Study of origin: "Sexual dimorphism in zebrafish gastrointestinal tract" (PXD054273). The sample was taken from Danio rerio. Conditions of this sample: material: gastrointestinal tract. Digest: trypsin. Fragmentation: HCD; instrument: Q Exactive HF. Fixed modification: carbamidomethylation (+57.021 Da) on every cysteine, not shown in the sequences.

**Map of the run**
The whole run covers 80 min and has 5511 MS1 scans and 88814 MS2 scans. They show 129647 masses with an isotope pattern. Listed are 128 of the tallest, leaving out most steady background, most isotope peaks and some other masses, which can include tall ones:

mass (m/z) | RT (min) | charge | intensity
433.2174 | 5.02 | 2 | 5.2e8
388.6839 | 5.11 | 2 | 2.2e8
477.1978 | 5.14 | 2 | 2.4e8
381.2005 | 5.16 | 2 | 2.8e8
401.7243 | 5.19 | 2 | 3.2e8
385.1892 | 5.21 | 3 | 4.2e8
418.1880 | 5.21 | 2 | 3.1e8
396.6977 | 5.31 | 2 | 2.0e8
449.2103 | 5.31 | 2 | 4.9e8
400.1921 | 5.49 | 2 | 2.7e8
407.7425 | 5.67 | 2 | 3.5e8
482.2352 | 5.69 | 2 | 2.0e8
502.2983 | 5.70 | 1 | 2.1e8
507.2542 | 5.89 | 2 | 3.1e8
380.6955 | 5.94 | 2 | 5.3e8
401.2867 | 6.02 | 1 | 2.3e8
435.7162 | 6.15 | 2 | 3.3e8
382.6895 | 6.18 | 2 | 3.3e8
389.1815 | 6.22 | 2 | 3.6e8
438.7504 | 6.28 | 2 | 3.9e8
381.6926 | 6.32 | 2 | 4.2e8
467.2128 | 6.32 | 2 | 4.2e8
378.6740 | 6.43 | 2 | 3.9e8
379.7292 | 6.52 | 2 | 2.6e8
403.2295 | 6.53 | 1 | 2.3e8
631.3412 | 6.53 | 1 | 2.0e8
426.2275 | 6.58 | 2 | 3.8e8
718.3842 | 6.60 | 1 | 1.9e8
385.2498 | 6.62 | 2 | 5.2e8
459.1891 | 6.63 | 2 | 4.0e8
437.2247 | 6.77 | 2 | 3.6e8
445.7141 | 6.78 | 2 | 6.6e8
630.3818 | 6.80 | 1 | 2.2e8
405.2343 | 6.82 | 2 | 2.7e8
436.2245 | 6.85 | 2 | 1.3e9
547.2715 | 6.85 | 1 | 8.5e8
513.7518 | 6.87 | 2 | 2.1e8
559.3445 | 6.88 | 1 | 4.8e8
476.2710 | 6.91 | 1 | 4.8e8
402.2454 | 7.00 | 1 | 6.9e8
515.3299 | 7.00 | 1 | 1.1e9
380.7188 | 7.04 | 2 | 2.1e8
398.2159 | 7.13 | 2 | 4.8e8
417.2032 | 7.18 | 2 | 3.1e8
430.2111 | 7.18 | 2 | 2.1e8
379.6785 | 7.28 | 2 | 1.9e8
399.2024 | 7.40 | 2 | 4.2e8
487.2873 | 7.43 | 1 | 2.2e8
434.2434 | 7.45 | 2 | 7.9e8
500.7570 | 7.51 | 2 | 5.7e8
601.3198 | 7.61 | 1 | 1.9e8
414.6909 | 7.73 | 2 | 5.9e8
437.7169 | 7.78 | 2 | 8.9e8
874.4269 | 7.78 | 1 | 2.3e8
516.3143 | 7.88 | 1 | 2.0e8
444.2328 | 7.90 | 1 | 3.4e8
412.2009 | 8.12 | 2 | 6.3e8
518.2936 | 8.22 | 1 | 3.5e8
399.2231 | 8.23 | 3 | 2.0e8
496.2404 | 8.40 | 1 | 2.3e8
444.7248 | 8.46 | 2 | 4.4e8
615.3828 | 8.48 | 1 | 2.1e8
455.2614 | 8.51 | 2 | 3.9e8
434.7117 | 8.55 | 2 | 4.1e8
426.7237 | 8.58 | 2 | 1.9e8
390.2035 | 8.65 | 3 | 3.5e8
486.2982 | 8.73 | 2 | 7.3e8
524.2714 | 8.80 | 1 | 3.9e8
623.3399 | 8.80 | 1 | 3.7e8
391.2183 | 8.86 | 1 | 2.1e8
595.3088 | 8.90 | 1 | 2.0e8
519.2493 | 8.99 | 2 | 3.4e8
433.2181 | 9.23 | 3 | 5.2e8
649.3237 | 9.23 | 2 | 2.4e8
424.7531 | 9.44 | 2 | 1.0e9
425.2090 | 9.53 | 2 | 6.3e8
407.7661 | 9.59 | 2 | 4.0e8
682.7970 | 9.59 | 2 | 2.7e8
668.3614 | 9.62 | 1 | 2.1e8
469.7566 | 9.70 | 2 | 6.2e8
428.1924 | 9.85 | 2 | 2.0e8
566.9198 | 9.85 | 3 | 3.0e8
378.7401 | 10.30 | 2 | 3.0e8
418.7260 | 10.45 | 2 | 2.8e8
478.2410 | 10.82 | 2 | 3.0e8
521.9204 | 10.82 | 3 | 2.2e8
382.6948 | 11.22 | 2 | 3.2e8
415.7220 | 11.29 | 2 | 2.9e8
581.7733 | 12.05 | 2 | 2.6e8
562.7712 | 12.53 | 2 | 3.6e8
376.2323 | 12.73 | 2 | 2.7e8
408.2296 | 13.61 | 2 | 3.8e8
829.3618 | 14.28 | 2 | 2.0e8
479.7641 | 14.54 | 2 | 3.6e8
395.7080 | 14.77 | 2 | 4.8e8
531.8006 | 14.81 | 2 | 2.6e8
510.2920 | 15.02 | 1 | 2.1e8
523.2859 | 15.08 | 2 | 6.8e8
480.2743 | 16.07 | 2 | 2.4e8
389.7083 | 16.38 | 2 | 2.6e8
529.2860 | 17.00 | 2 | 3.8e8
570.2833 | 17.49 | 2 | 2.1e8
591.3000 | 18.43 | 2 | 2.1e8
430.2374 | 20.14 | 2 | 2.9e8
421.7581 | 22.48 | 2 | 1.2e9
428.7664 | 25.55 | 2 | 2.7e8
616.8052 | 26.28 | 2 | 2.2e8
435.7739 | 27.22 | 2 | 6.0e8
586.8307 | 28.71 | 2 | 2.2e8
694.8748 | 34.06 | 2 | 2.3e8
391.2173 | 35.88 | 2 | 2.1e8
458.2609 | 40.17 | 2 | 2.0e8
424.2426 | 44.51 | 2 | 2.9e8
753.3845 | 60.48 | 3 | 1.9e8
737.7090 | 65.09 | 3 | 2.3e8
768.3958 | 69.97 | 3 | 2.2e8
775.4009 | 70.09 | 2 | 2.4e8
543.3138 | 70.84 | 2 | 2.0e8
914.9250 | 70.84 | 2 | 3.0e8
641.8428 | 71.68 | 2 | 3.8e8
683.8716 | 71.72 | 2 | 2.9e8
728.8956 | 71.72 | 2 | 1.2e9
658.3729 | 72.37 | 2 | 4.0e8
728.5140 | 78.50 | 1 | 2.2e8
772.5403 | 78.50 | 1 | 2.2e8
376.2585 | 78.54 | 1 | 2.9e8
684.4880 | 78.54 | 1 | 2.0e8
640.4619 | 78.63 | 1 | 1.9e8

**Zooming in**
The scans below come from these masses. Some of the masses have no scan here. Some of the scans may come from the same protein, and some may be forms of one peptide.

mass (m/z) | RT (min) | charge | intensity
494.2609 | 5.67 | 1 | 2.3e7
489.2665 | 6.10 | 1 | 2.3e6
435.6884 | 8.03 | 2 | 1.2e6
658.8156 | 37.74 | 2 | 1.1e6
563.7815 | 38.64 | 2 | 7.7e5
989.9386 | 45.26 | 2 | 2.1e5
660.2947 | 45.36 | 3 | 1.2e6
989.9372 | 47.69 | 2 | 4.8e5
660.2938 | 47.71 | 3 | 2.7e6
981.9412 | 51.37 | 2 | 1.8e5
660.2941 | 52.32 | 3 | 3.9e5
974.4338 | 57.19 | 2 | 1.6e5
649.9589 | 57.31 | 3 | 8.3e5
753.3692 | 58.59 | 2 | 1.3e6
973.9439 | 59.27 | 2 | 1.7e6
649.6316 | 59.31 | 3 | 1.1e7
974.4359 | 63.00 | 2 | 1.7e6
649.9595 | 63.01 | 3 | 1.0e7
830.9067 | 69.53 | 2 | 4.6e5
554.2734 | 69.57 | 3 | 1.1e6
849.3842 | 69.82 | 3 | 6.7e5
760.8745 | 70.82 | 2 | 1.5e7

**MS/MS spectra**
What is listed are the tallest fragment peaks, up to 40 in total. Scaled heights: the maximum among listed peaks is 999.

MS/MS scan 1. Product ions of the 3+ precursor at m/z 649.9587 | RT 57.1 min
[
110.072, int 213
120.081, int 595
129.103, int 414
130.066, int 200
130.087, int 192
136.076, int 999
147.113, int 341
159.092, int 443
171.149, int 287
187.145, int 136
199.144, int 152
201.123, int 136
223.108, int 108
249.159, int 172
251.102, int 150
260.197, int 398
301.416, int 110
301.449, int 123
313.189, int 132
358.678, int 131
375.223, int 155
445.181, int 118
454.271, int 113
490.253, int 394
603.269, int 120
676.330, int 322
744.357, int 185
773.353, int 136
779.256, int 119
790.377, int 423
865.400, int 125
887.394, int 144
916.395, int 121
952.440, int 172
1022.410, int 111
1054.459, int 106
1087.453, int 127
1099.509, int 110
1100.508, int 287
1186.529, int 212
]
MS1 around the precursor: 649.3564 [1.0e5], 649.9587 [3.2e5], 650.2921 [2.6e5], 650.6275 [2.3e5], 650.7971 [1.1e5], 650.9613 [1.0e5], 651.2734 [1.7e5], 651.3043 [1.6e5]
Fragment matches: [(147.11, "y1"), (260.20, "y2"), (375.22, "y3"), (490.25, "y4"), (676.33, "y5"), (790.38, "y6"), (251.10, "b2"), (445.18, "b4"), (744.36, "b6"), (916.40, "b8"), (1087.45, "b10"), (129.10, "y1-18"), (130.09, "y1-17"), (773.35, "y6-17"), (1186.53, "y11-18"), (223.11, "a2"), (110.07, "immonium H"), (136.08, "immonium Y"), (159.09, "immonium W")]
Call: YSGHWLGDNGANWN[+0.9840]DIK
Confidence: 0.99
Other contenders: none close
Source protein: Sucrase-isomaltase, intestinal (si, A0AC58HWA7)

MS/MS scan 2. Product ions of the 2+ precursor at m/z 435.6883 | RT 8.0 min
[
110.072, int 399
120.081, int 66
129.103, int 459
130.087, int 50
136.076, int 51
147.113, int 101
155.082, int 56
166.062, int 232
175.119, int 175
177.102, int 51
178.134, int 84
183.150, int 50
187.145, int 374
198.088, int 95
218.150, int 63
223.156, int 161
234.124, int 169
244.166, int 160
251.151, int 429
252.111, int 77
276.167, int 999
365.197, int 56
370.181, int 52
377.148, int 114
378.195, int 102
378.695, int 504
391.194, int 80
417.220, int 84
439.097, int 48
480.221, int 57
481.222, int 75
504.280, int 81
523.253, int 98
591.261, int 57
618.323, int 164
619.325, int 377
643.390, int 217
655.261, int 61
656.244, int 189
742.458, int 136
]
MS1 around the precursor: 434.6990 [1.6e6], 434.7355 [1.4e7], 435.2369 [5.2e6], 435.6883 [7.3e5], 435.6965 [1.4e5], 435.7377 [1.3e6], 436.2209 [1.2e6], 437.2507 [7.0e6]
Fragment matches: [(147.11, "y1"), (218.15, "y2"), (656.24, "y5"), (129.10, "y1-18"), (130.09, "y1-17"), (187.15, "a2")]
Call: TLCM[+31.9898]DAK
Confidence: 0.40
Other contenders: none close
Source protein: Sucrase-isomaltase, intestinal (si, A0AC58HWA7), if the peptide is right

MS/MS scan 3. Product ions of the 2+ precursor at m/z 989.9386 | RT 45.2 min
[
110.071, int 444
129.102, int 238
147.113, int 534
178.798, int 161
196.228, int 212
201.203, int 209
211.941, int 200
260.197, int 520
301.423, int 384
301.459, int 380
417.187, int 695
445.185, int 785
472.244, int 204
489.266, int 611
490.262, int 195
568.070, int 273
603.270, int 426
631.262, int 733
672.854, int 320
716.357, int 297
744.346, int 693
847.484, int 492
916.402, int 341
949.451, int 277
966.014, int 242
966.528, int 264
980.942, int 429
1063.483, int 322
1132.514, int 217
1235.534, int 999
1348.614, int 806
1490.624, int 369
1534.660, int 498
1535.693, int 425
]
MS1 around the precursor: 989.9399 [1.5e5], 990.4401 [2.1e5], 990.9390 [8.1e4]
Compared with scan 1, the neutral mass is about 31.01 Da heavier. The peaks in common include scan 1's b4, b6, b8, y1 and y2.
Fragment matches: [(147.11, "y1"), (260.20, "y2"), (489.27, "y4"), (949.45, "y8"), (1063.48, "y9"), (1235.53, "y11"), (1348.61, "y12"), (445.19, "b4"), (631.26, "b5"), (744.35, "b6"), (916.40, "b8"), (1490.62, "b13"), (129.10, "y1-18"), (472.24, "y4-17"), (417.19, "a4"), (603.27, "a5"), (716.36, "a6"), (980.94, "prec-18^2"), (110.07, "immonium H")]
Call: YSGHWLGDNGANW[+31.9898]NDIK
Confidence: 0.85
Other contenders: none close
Source protein: Sucrase-isomaltase, intestinal (si, A0AC58HWA7)

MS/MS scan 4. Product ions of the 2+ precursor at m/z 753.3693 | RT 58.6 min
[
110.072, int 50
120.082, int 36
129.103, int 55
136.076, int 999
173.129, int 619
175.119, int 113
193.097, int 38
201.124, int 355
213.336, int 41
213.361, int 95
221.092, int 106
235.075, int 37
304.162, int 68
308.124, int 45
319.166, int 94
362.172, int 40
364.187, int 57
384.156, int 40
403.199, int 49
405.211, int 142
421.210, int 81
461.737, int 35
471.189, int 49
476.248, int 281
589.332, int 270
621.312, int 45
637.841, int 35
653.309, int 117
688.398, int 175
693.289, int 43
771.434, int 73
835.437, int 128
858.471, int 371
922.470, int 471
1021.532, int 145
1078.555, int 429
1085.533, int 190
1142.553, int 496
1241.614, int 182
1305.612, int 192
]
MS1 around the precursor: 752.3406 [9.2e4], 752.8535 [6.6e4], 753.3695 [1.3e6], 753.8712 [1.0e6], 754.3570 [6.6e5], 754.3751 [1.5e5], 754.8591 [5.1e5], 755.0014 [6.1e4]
Fragment matches: [(175.12, "y1"), (304.16, "y2"), (405.21, "y3"), (476.25, "y4"), (589.33, "y5"), (688.40, "y6"), (835.44, "y7"), (922.47, "y8"), (461.74, "y8^2"), (1085.53, "y9"), (1142.55, "y10"), (1305.61, "y11"), (653.31, "y11^2"), (201.12, "b2"), (364.19, "b3"), (421.21, "b4"), (771.43, "y7-64"), (858.47, "y8-64"), (1021.53, "y9-64"), (1078.56, "y10-64"), (1241.61, "y11-64"), (621.31, "y11-64^2"), (403.20, "b4-18"), (173.13, "a2"), (193.10, "internal-YG-28"), (221.09, "internal-YG"), (235.08, "internal-SM[+15.9949]"), (308.12, "internal-GYS"), (384.16, "internal-YGY"), (471.19, "internal-YGYS"), (136.08, "immonium Y")]
Call: SLYGYSM[+15.9949]VLATER
Confidence: 0.99
Other contenders: none close
Source protein: Sucrase-isomaltase, intestinal (si, A0AC58HWA7)

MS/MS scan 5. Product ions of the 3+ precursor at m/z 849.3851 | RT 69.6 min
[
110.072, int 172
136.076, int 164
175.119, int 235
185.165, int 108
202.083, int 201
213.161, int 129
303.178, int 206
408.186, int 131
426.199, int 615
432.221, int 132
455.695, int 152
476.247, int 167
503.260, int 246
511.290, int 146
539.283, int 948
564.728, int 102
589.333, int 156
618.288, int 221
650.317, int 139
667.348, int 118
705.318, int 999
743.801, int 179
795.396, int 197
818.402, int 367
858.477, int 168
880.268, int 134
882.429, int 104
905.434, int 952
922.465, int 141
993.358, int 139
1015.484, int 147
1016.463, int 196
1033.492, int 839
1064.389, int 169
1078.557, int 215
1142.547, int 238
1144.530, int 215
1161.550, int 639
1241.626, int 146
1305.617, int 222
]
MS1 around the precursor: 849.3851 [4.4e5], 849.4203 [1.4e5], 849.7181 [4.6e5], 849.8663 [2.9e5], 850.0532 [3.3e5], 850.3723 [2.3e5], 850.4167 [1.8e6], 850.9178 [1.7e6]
Fragment matches: [(175.12, "y1"), (476.25, "y4"), (589.33, "y5"), (922.47, "y8"), (1142.55, "y10"), (1305.62, "y11"), (564.73, "b9^2"), (818.40, "y7-17"), (905.43, "y8-17"), (1078.56, "y10-64"), (110.07, "immonium H"), (136.08, "immonium Y")]
Call: W[+31.9898]GNHYDVHSLYGYSM[+15.9949]VLATER
Confidence: 0.35
Other contenders: none close
Source protein: Sucrase-isomaltase, intestinal (si, A0AC58HWA7), if the peptide is right

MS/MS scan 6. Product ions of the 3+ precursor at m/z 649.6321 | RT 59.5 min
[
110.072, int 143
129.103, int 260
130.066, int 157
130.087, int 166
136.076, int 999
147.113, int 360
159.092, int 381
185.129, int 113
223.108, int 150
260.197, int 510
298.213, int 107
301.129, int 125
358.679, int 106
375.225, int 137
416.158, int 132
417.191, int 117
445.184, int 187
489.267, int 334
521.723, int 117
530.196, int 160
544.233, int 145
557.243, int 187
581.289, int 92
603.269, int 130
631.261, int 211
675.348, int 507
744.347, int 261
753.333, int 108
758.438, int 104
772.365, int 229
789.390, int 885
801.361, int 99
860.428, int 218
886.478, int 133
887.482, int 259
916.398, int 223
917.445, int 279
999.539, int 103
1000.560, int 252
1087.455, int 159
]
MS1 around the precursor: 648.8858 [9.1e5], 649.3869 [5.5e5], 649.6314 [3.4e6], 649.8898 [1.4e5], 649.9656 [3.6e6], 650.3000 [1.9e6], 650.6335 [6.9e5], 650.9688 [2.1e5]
Relative to scan 1, this peptide measures about 0.98 Da lighter. The peaks in common include scan 1's b4, b6, b8, b10, y1, y2 and y3. Moved by the same mass: scan 1's y4 to 489.27, y5 to 675.35, y6 to 789.39.
Fragment matches: [(147.11, "y1"), (260.20, "y2"), (375.23, "y3"), (489.27, "y4"), (675.35, "y5"), (789.39, "y6"), (860.43, "y7"), (917.45, "y8"), (445.18, "b4"), (631.26, "b5"), (744.35, "b6"), (801.36, "b7"), (916.40, "b8"), (1087.46, "b10"), (544.23, "b10^2"), (129.10, "y1-18"), (130.09, "y1-17"), (772.37, "y6-17"), (223.11, "a2"), (417.19, "a4"), (603.27, "a5"), (301.13, "internal-NW"), (416.16, "internal-WND"), (110.07, "immonium H"), (136.08, "immonium Y"), (159.09, "immonium W")]
Call: YSGHWLGDNGANWNDIK
Confidence: 0.99
Other contenders: none close
Source protein: Sucrase-isomaltase, intestinal (si, A0AC58HWA7)

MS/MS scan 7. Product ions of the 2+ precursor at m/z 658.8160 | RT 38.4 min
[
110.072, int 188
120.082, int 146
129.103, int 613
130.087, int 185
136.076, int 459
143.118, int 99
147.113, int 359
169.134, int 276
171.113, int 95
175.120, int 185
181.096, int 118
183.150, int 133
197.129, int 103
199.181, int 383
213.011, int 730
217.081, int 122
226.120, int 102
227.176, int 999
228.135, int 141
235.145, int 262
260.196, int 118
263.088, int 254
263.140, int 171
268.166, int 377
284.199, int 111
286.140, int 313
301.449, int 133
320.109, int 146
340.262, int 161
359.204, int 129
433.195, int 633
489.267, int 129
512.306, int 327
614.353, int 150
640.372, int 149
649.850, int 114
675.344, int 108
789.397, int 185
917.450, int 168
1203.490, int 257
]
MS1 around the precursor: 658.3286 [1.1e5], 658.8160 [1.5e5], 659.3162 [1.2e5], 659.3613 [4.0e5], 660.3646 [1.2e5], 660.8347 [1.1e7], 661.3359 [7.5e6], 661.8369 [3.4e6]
Compared with scan 6, this peptide measures about 630.26 Da lighter. Recurring here: scan 6's y1, y2, y4, y5, y6 and y8. Shifted by that mass: that scan's b8 to 286.14 (b3 here).
Fragment matches: [(147.11, "y1"), (260.20, "y2"), (489.27, "y4"), (675.34, "y5"), (789.40, "y6"), (917.45, "y8"), (171.11, "b2"), (286.14, "b3"), (129.10, "y1-18"), (130.09, "y1-17"), (143.12, "a2")]
Call: LGDNGANWNDIK
Confidence: 0.99
Other contenders: none close
Source protein: Sucrase-isomaltase, intestinal (si, A0AC58HWA7)

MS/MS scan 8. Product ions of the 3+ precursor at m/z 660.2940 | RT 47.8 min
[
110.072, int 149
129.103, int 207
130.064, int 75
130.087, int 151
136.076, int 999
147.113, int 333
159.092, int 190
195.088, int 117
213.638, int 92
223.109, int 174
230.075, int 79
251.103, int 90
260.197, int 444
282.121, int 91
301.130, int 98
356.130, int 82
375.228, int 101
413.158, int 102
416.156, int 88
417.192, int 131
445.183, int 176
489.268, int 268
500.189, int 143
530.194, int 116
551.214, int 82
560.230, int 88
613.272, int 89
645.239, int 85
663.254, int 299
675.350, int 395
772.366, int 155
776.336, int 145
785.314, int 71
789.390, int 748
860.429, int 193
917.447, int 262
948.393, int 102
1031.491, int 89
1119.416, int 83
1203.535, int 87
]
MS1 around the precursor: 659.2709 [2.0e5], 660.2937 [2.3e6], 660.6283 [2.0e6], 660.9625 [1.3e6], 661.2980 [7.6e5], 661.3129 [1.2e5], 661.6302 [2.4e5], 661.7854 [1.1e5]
Same neutral mass as scan 3, at another charge, but 3 min later. A modification may sit on another residue here, which would move the fragments between the two sites. Recurring here: that scan's b4, y1, y2 and y4.
Fragment matches: [(147.11, "y1"), (260.20, "y2"), (375.23, "y3"), (489.27, "y4"), (675.35, "y5"), (789.39, "y6"), (860.43, "y7"), (917.45, "y8"), (1031.49, "y9"), (1203.54, "y11"), (251.10, "b2"), (445.18, "b4"), (663.25, "b5"), (776.34, "b6"), (948.39, "b8"), (560.23, "b10^2"), (129.10, "y1-18"), (130.09, "y1-17"), (772.37, "y6-17"), (645.24, "b5-18"), (223.11, "a2"), (195.09, "internal-GH"), (230.08, "internal-DN"), (282.12, "internal-SGH"), (301.13, "internal-NW"), (413.16, "internal-GHW[+31.9898]"), (416.16, "internal-WND"), (500.19, "internal-SGHW[+31.9898]"), (110.07, "immonium H"), (136.08, "immonium Y"), (159.09, "immonium W")]
Call: YSGHW[+31.9898]LGDNGANWNDIK
Confidence: 0.90
Other contenders: none close
Source protein: Sucrase-isomaltase, intestinal (si, A0AC58HWA7)

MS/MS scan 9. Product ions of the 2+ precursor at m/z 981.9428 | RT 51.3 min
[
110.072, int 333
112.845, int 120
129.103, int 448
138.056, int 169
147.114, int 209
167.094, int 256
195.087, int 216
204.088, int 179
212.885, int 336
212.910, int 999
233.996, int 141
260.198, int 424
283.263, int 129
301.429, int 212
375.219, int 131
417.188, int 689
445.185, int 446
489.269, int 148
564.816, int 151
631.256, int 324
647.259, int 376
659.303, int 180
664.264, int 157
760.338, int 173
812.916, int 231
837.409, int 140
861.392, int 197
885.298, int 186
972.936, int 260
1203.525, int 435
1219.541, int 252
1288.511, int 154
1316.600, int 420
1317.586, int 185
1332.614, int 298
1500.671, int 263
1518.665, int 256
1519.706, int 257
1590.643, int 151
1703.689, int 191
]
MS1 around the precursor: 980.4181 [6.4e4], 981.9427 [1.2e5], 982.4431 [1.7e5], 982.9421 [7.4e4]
Compared with scan 6, the neutral mass is about 16.00 Da heavier. Shared peaks include that scan's b4, y1, y2, y3 and y4. Moved by the same mass: scan 6's b5 to 647.26, b6 to 760.34.
Fragment matches: [(147.11, "y1"), (260.20, "y2"), (375.22, "y3"), (489.27, "y4"), (1203.53, "y11"), (1316.60, "y12"), (445.19, "b4"), (647.26, "b5"), (760.34, "b6"), (1288.51, "b12"), (1703.69, "b15"), (129.10, "y1-18"), (1500.67, "y13-18"), (417.19, "a4"), (972.94, "prec-18^2"), (110.07, "immonium H")]
Call: YSGHW[+15.9949]LGDNGANWNDIK
Confidence: 0.60
Other contenders: YSGHWLGDNGANW[+15.9949]NDIK [0.10]
Same sequence; the site is what is uncertain.
Source protein: Sucrase-isomaltase, intestinal (si, A0AC58HWA7), if the peptide is right

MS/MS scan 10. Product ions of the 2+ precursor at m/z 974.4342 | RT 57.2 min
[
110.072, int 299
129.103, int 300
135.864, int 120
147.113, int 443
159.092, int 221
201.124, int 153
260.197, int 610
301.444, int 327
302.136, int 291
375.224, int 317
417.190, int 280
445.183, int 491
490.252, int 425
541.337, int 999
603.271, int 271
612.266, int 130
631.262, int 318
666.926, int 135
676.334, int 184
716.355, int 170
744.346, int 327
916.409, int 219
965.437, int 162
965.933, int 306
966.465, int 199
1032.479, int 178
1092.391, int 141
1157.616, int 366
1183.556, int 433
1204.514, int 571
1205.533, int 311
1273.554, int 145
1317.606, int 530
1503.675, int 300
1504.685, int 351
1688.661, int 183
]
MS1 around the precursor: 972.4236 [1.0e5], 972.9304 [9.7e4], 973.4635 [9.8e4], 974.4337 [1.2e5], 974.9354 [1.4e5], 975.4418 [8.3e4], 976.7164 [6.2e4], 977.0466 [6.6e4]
Same neutral mass as scan 1, in a different charge state and at about the same time. Shared peaks include scan 1's b4, b6, b8, y1, y2, y3, y4 and y5.
Fragment matches: [(147.11, "y1"), (260.20, "y2"), (375.22, "y3"), (490.25, "y4"), (676.33, "y5"), (1032.48, "y9"), (1204.51, "y11"), (1317.61, "y12"), (1503.68, "y13"), (445.18, "b4"), (631.26, "b5"), (744.35, "b6"), (916.41, "b8"), (1688.66, "b15"), (129.10, "y1-18"), (417.19, "a4"), (603.27, "a5"), (716.36, "a6"), (965.44, "prec-18^2"), (965.93, "prec-17^2"), (110.07, "immonium H"), (159.09, "immonium W"), (1504.69, "y13 isotope")]
Call: YSGHWLGDNGANWN[+0.9840]DIK
Confidence: 0.98
Other contenders: none close
Source protein: Sucrase-isomaltase, intestinal (si, A0AC58HWA7)

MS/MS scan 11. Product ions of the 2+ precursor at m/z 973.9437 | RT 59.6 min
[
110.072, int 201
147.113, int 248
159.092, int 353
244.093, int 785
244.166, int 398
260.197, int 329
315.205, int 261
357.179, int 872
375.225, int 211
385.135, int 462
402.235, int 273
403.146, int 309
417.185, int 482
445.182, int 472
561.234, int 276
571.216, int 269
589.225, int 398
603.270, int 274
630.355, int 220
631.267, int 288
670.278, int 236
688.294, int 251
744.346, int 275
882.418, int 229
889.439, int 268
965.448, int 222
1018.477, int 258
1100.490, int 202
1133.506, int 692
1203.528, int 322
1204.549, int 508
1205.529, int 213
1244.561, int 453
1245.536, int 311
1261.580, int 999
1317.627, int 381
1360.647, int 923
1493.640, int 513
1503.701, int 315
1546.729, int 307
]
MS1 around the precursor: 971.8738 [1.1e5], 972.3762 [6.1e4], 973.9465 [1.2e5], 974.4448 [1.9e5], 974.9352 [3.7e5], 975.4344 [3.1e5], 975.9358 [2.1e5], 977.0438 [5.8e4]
The same neutral mass as scan 6, at another charge and at about the same time. Recurring here: that scan's b4, b5, b6, y1, y2 and y3.
Fragment matches: [(147.11, "y1"), (260.20, "y2"), (375.23, "y3"), (1203.53, "y11"), (445.18, "b4"), (631.27, "b5"), (744.35, "b6"), (603.27, "a5"), (965.45, "prec-17^2"), (110.07, "immonium H"), (159.09, "immonium W")]
Call: YSGHWLGDNGANWNDIK
Confidence: 0.90
Other contenders: none close
Source protein: Sucrase-isomaltase, intestinal (si, A0AC58HWA7)

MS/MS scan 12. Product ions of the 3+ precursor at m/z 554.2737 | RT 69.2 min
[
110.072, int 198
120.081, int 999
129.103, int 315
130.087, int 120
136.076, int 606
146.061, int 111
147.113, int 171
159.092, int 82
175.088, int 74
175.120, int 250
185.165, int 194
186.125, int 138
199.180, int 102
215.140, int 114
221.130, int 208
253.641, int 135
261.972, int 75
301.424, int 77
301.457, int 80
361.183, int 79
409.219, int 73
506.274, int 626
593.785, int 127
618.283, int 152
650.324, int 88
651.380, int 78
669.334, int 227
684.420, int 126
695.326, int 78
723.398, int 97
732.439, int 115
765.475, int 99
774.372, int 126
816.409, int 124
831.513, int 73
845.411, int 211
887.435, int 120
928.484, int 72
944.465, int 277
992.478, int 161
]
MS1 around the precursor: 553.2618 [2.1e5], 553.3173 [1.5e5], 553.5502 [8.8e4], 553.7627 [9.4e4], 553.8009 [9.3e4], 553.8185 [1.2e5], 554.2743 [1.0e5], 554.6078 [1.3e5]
Fragment matches: [(175.12, "y1"), (409.22, "y3"), (506.27, "y4"), (253.64, "y4^2"), (669.33, "y5"), (816.41, "y6"), (887.44, "y7"), (944.47, "y8"), (618.28, "b4"), (774.37, "b6"), (845.41, "b7"), (992.48, "b8"), (928.48, "b8-64"), (120.08, "immonium F"), (136.08, "immonium Y"), (159.09, "immonium W")]
Call: RWM[+15.9949]QVGAFYPFSR
Confidence: 0.99
Other contenders: none close
Source protein: Sucrase-isomaltase, intestinal (si, A0AC58HWA7)

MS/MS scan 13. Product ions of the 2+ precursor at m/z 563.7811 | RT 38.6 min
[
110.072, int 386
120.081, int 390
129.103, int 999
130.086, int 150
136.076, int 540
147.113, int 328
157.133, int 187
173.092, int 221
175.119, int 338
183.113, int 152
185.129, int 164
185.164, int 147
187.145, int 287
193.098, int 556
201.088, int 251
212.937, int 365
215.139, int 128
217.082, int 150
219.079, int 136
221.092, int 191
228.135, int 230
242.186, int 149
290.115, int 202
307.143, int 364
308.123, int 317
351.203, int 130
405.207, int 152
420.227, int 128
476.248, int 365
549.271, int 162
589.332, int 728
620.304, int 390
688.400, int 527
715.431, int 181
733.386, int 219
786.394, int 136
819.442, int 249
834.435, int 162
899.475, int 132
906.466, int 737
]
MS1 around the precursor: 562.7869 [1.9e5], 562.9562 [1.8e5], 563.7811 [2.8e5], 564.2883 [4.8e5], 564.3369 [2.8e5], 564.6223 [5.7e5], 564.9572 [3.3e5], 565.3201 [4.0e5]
Against scan 4, this peptide measures about 379.18 Da lighter. Recurring here: scan 4's y1, y3, y4, y5 and y6.
Fragment matches: [(175.12, "y1"), (405.21, "y3"), (476.25, "y4"), (589.33, "y5"), (688.40, "y6"), (819.44, "y7"), (906.47, "y8"), (221.09, "b2"), (308.12, "b3"), (290.12, "b3-18"), (193.10, "a2"), (157.13, "internal-LA-28"), (173.09, "internal-AT"), (185.13, "internal-LA"), (219.08, "internal-SM"), (136.08, "immonium Y")]
Call: GYSMVLATER
Confidence: 0.99
Other contenders: none close
Source protein: Sucrase-isomaltase, intestinal (si, A0AC58HWA7)

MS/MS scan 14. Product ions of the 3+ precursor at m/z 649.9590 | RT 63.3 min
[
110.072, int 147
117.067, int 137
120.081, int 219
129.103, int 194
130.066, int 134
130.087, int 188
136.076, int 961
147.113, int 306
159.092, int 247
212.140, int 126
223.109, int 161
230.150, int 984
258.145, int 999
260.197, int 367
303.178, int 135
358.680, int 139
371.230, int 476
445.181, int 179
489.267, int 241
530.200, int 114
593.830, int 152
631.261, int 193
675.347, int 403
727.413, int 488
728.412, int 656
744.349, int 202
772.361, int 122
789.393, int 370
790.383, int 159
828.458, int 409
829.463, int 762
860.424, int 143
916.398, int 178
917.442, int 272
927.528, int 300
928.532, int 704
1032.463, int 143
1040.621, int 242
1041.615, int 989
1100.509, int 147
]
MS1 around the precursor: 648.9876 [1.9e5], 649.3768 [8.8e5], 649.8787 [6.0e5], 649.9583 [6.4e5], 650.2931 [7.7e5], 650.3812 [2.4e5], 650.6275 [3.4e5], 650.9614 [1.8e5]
Same precursor as scan 1, but 6 min later. A modification may sit on another residue here, which would move the fragments between the two sites. Recurring here: scan 1's b4, b6, b8, y1 and y2.
Fragment matches: [(147.11, "y1"), (260.20, "y2"), (489.27, "y4"), (675.35, "y5"), (789.39, "y6"), (860.42, "y7"), (917.44, "y8"), (1032.46, "y9"), (445.18, "b4"), (631.26, "b5"), (744.35, "b6"), (916.40, "b8"), (129.10, "y1-18"), (130.09, "y1-17"), (772.36, "y6-17"), (223.11, "a2"), (530.20, "internal-NWND"), (110.07, "immonium H"), (136.08, "immonium Y"), (159.09, "immonium W")]
Call: YSGHWLGDN[+0.9840]GANWNDIK
Confidence: 0.98
Other contenders: none close
Source protein: Sucrase-isomaltase, intestinal (si, A0AC58HWA7)

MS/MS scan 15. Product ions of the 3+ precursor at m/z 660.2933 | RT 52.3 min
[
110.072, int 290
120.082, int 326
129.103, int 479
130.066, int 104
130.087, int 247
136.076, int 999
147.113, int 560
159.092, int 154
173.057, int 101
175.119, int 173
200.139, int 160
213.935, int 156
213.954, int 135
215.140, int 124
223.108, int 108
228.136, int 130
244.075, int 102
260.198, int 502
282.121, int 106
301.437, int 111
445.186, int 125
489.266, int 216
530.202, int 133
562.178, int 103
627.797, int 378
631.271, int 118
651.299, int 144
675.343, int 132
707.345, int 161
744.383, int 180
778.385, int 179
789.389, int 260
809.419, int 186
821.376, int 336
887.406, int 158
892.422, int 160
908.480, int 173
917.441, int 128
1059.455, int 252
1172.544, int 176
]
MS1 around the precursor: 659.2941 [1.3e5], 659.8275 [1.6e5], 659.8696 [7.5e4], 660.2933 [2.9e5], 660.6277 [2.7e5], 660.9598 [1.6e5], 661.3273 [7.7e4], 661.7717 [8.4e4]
Same precursor as scan 8, but 5 min later. A modification may sit on another residue here, which would move the fragments between the two sites. Recurring here: that scan's b4, y1, y2 and y4.
Fragment matches: [(147.11, "y1"), (260.20, "y2"), (489.27, "y4"), (707.35, "y5"), (821.38, "y6"), (892.42, "y7"), (445.19, "b4"), (631.27, "b5"), (129.10, "y1-18"), (130.09, "y1-17"), (223.11, "a2"), (173.06, "internal-GD"), (282.12, "internal-SGH"), (110.07, "immonium H"), (136.08, "immonium Y"), (159.09, "immonium W")]
Call: YSGHWLGDNGANW[+31.9898]NDIK
Confidence: 0.80
Other contenders: none close
Source protein: Sucrase-isomaltase, intestinal (si, A0AC58HWA7), if the peptide is right

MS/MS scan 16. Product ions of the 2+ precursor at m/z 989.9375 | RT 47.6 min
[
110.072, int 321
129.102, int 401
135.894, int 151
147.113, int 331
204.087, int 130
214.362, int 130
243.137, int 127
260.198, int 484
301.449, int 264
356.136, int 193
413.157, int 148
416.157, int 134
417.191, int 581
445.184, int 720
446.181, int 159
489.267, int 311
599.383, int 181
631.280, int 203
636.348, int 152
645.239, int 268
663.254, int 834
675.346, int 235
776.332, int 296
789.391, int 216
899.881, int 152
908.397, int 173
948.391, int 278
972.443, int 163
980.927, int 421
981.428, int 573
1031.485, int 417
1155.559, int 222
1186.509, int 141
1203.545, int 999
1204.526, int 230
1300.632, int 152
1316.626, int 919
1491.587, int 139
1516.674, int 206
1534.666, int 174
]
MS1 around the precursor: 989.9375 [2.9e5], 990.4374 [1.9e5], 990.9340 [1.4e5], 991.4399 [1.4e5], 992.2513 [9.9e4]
The same neutral mass as scan 8, at another charge and at about the same time. The peaks in common include that scan's b8, y1, y2, y4, y5, y6, y9 and y11.
Fragment matches: [(147.11, "y1"), (260.20, "y2"), (489.27, "y4"), (675.35, "y5"), (789.39, "y6"), (1031.49, "y9"), (1203.55, "y11"), (1316.63, "y12"), (445.18, "b4"), (663.25, "b5"), (776.33, "b6"), (948.39, "b8"), (129.10, "y1-18"), (1186.51, "y11-17"), (1516.67, "y13-18"), (645.24, "b5-18"), (417.19, "a4"), (980.93, "prec-18^2"), (981.43, "prec-17^2"), (356.14, "internal-HW[+31.9898]"), (413.16, "internal-GHW[+31.9898]"), (416.16, "internal-WND"), (110.07, "immonium H")]
Call: YSGHW[+31.9898]LGDNGANWNDIK
Confidence: 0.90
Other contenders: none close
Source protein: Sucrase-isomaltase, intestinal (si, A0AC58HWA7)

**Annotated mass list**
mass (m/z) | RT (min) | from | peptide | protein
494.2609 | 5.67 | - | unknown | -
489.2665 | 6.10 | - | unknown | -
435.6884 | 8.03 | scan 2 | TLCM[+31.9898]DAK (only a guess) | Sucrase-isomaltase, intestinal (A0AC58HWA7), if the peptide is right
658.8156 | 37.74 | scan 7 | LGDNGANWNDIK | Sucrase-isomaltase, intestinal (A0AC58HWA7)
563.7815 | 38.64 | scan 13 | GYSMVLATER | Sucrase-isomaltase, intestinal (A0AC58HWA7)
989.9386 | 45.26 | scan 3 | YSGHWLGDNGANW[+31.9898]NDIK | Sucrase-isomaltase, intestinal (A0AC58HWA7)
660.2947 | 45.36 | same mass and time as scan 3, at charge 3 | YSGHWLGDNGANW[+31.9898]NDIK | Sucrase-isomaltase, intestinal (A0AC58HWA7)
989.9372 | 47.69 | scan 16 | YSGHW[+31.9898]LGDNGANWNDIK | Sucrase-isomaltase, intestinal (A0AC58HWA7)
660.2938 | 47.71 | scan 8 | YSGHW[+31.9898]LGDNGANWNDIK | Sucrase-isomaltase, intestinal (A0AC58HWA7)
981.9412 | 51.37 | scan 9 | YSGHW[+15.9949]LGDNGANWNDIK (uncertain) | Sucrase-isomaltase, intestinal (A0AC58HWA7), if the peptide is right
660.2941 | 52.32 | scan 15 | YSGHWLGDNGANW[+31.9898]NDIK (uncertain) | Sucrase-isomaltase, intestinal (A0AC58HWA7), if the peptide is right
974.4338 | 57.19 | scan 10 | YSGHWLGDNGANWN[+0.9840]DIK | Sucrase-isomaltase, intestinal (A0AC58HWA7)
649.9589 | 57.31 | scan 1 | YSGHWLGDNGANWN[+0.9840]DIK | Sucrase-isomaltase, intestinal (A0AC58HWA7)
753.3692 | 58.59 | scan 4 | SLYGYSM[+15.9949]VLATER | Sucrase-isomaltase, intestinal (A0AC58HWA7)
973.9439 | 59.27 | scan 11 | YSGHWLGDNGANWNDIK | Sucrase-isomaltase, intestinal (A0AC58HWA7)
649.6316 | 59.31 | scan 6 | YSGHWLGDNGANWNDIK | Sucrase-isomaltase, intestinal (A0AC58HWA7)
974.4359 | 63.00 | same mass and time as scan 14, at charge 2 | YSGHWLGDN[+0.9840]GANWNDIK | Sucrase-isomaltase, intestinal (A0AC58HWA7)
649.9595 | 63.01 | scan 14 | YSGHWLGDN[+0.9840]GANWNDIK | Sucrase-isomaltase, intestinal (A0AC58HWA7)
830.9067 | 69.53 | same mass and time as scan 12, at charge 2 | RWM[+15.9949]QVGAFYPFSR | Sucrase-isomaltase, intestinal (A0AC58HWA7)
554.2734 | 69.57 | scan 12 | RWM[+15.9949]QVGAFYPFSR | Sucrase-isomaltase, intestinal (A0AC58HWA7)
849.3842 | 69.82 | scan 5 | W[+31.9898]GNHYDVHSLYGYSM[+15.9949]VLATER (only a guess) | Sucrase-isomaltase, intestinal (A0AC58HWA7), if the peptide is right
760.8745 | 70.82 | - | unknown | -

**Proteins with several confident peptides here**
- Scans 1, 3, 4, 6, 7, 8, 10, 11, 12, 13, 14 and 16: 5 peptides of Sucrase-isomaltase, intestinal (si, A0AC58HWA7). These scans cover residues 547-559, 584-600 and 635-647 of its 1809 residues. Scans 2, 5, 9 and 15 may belong here too.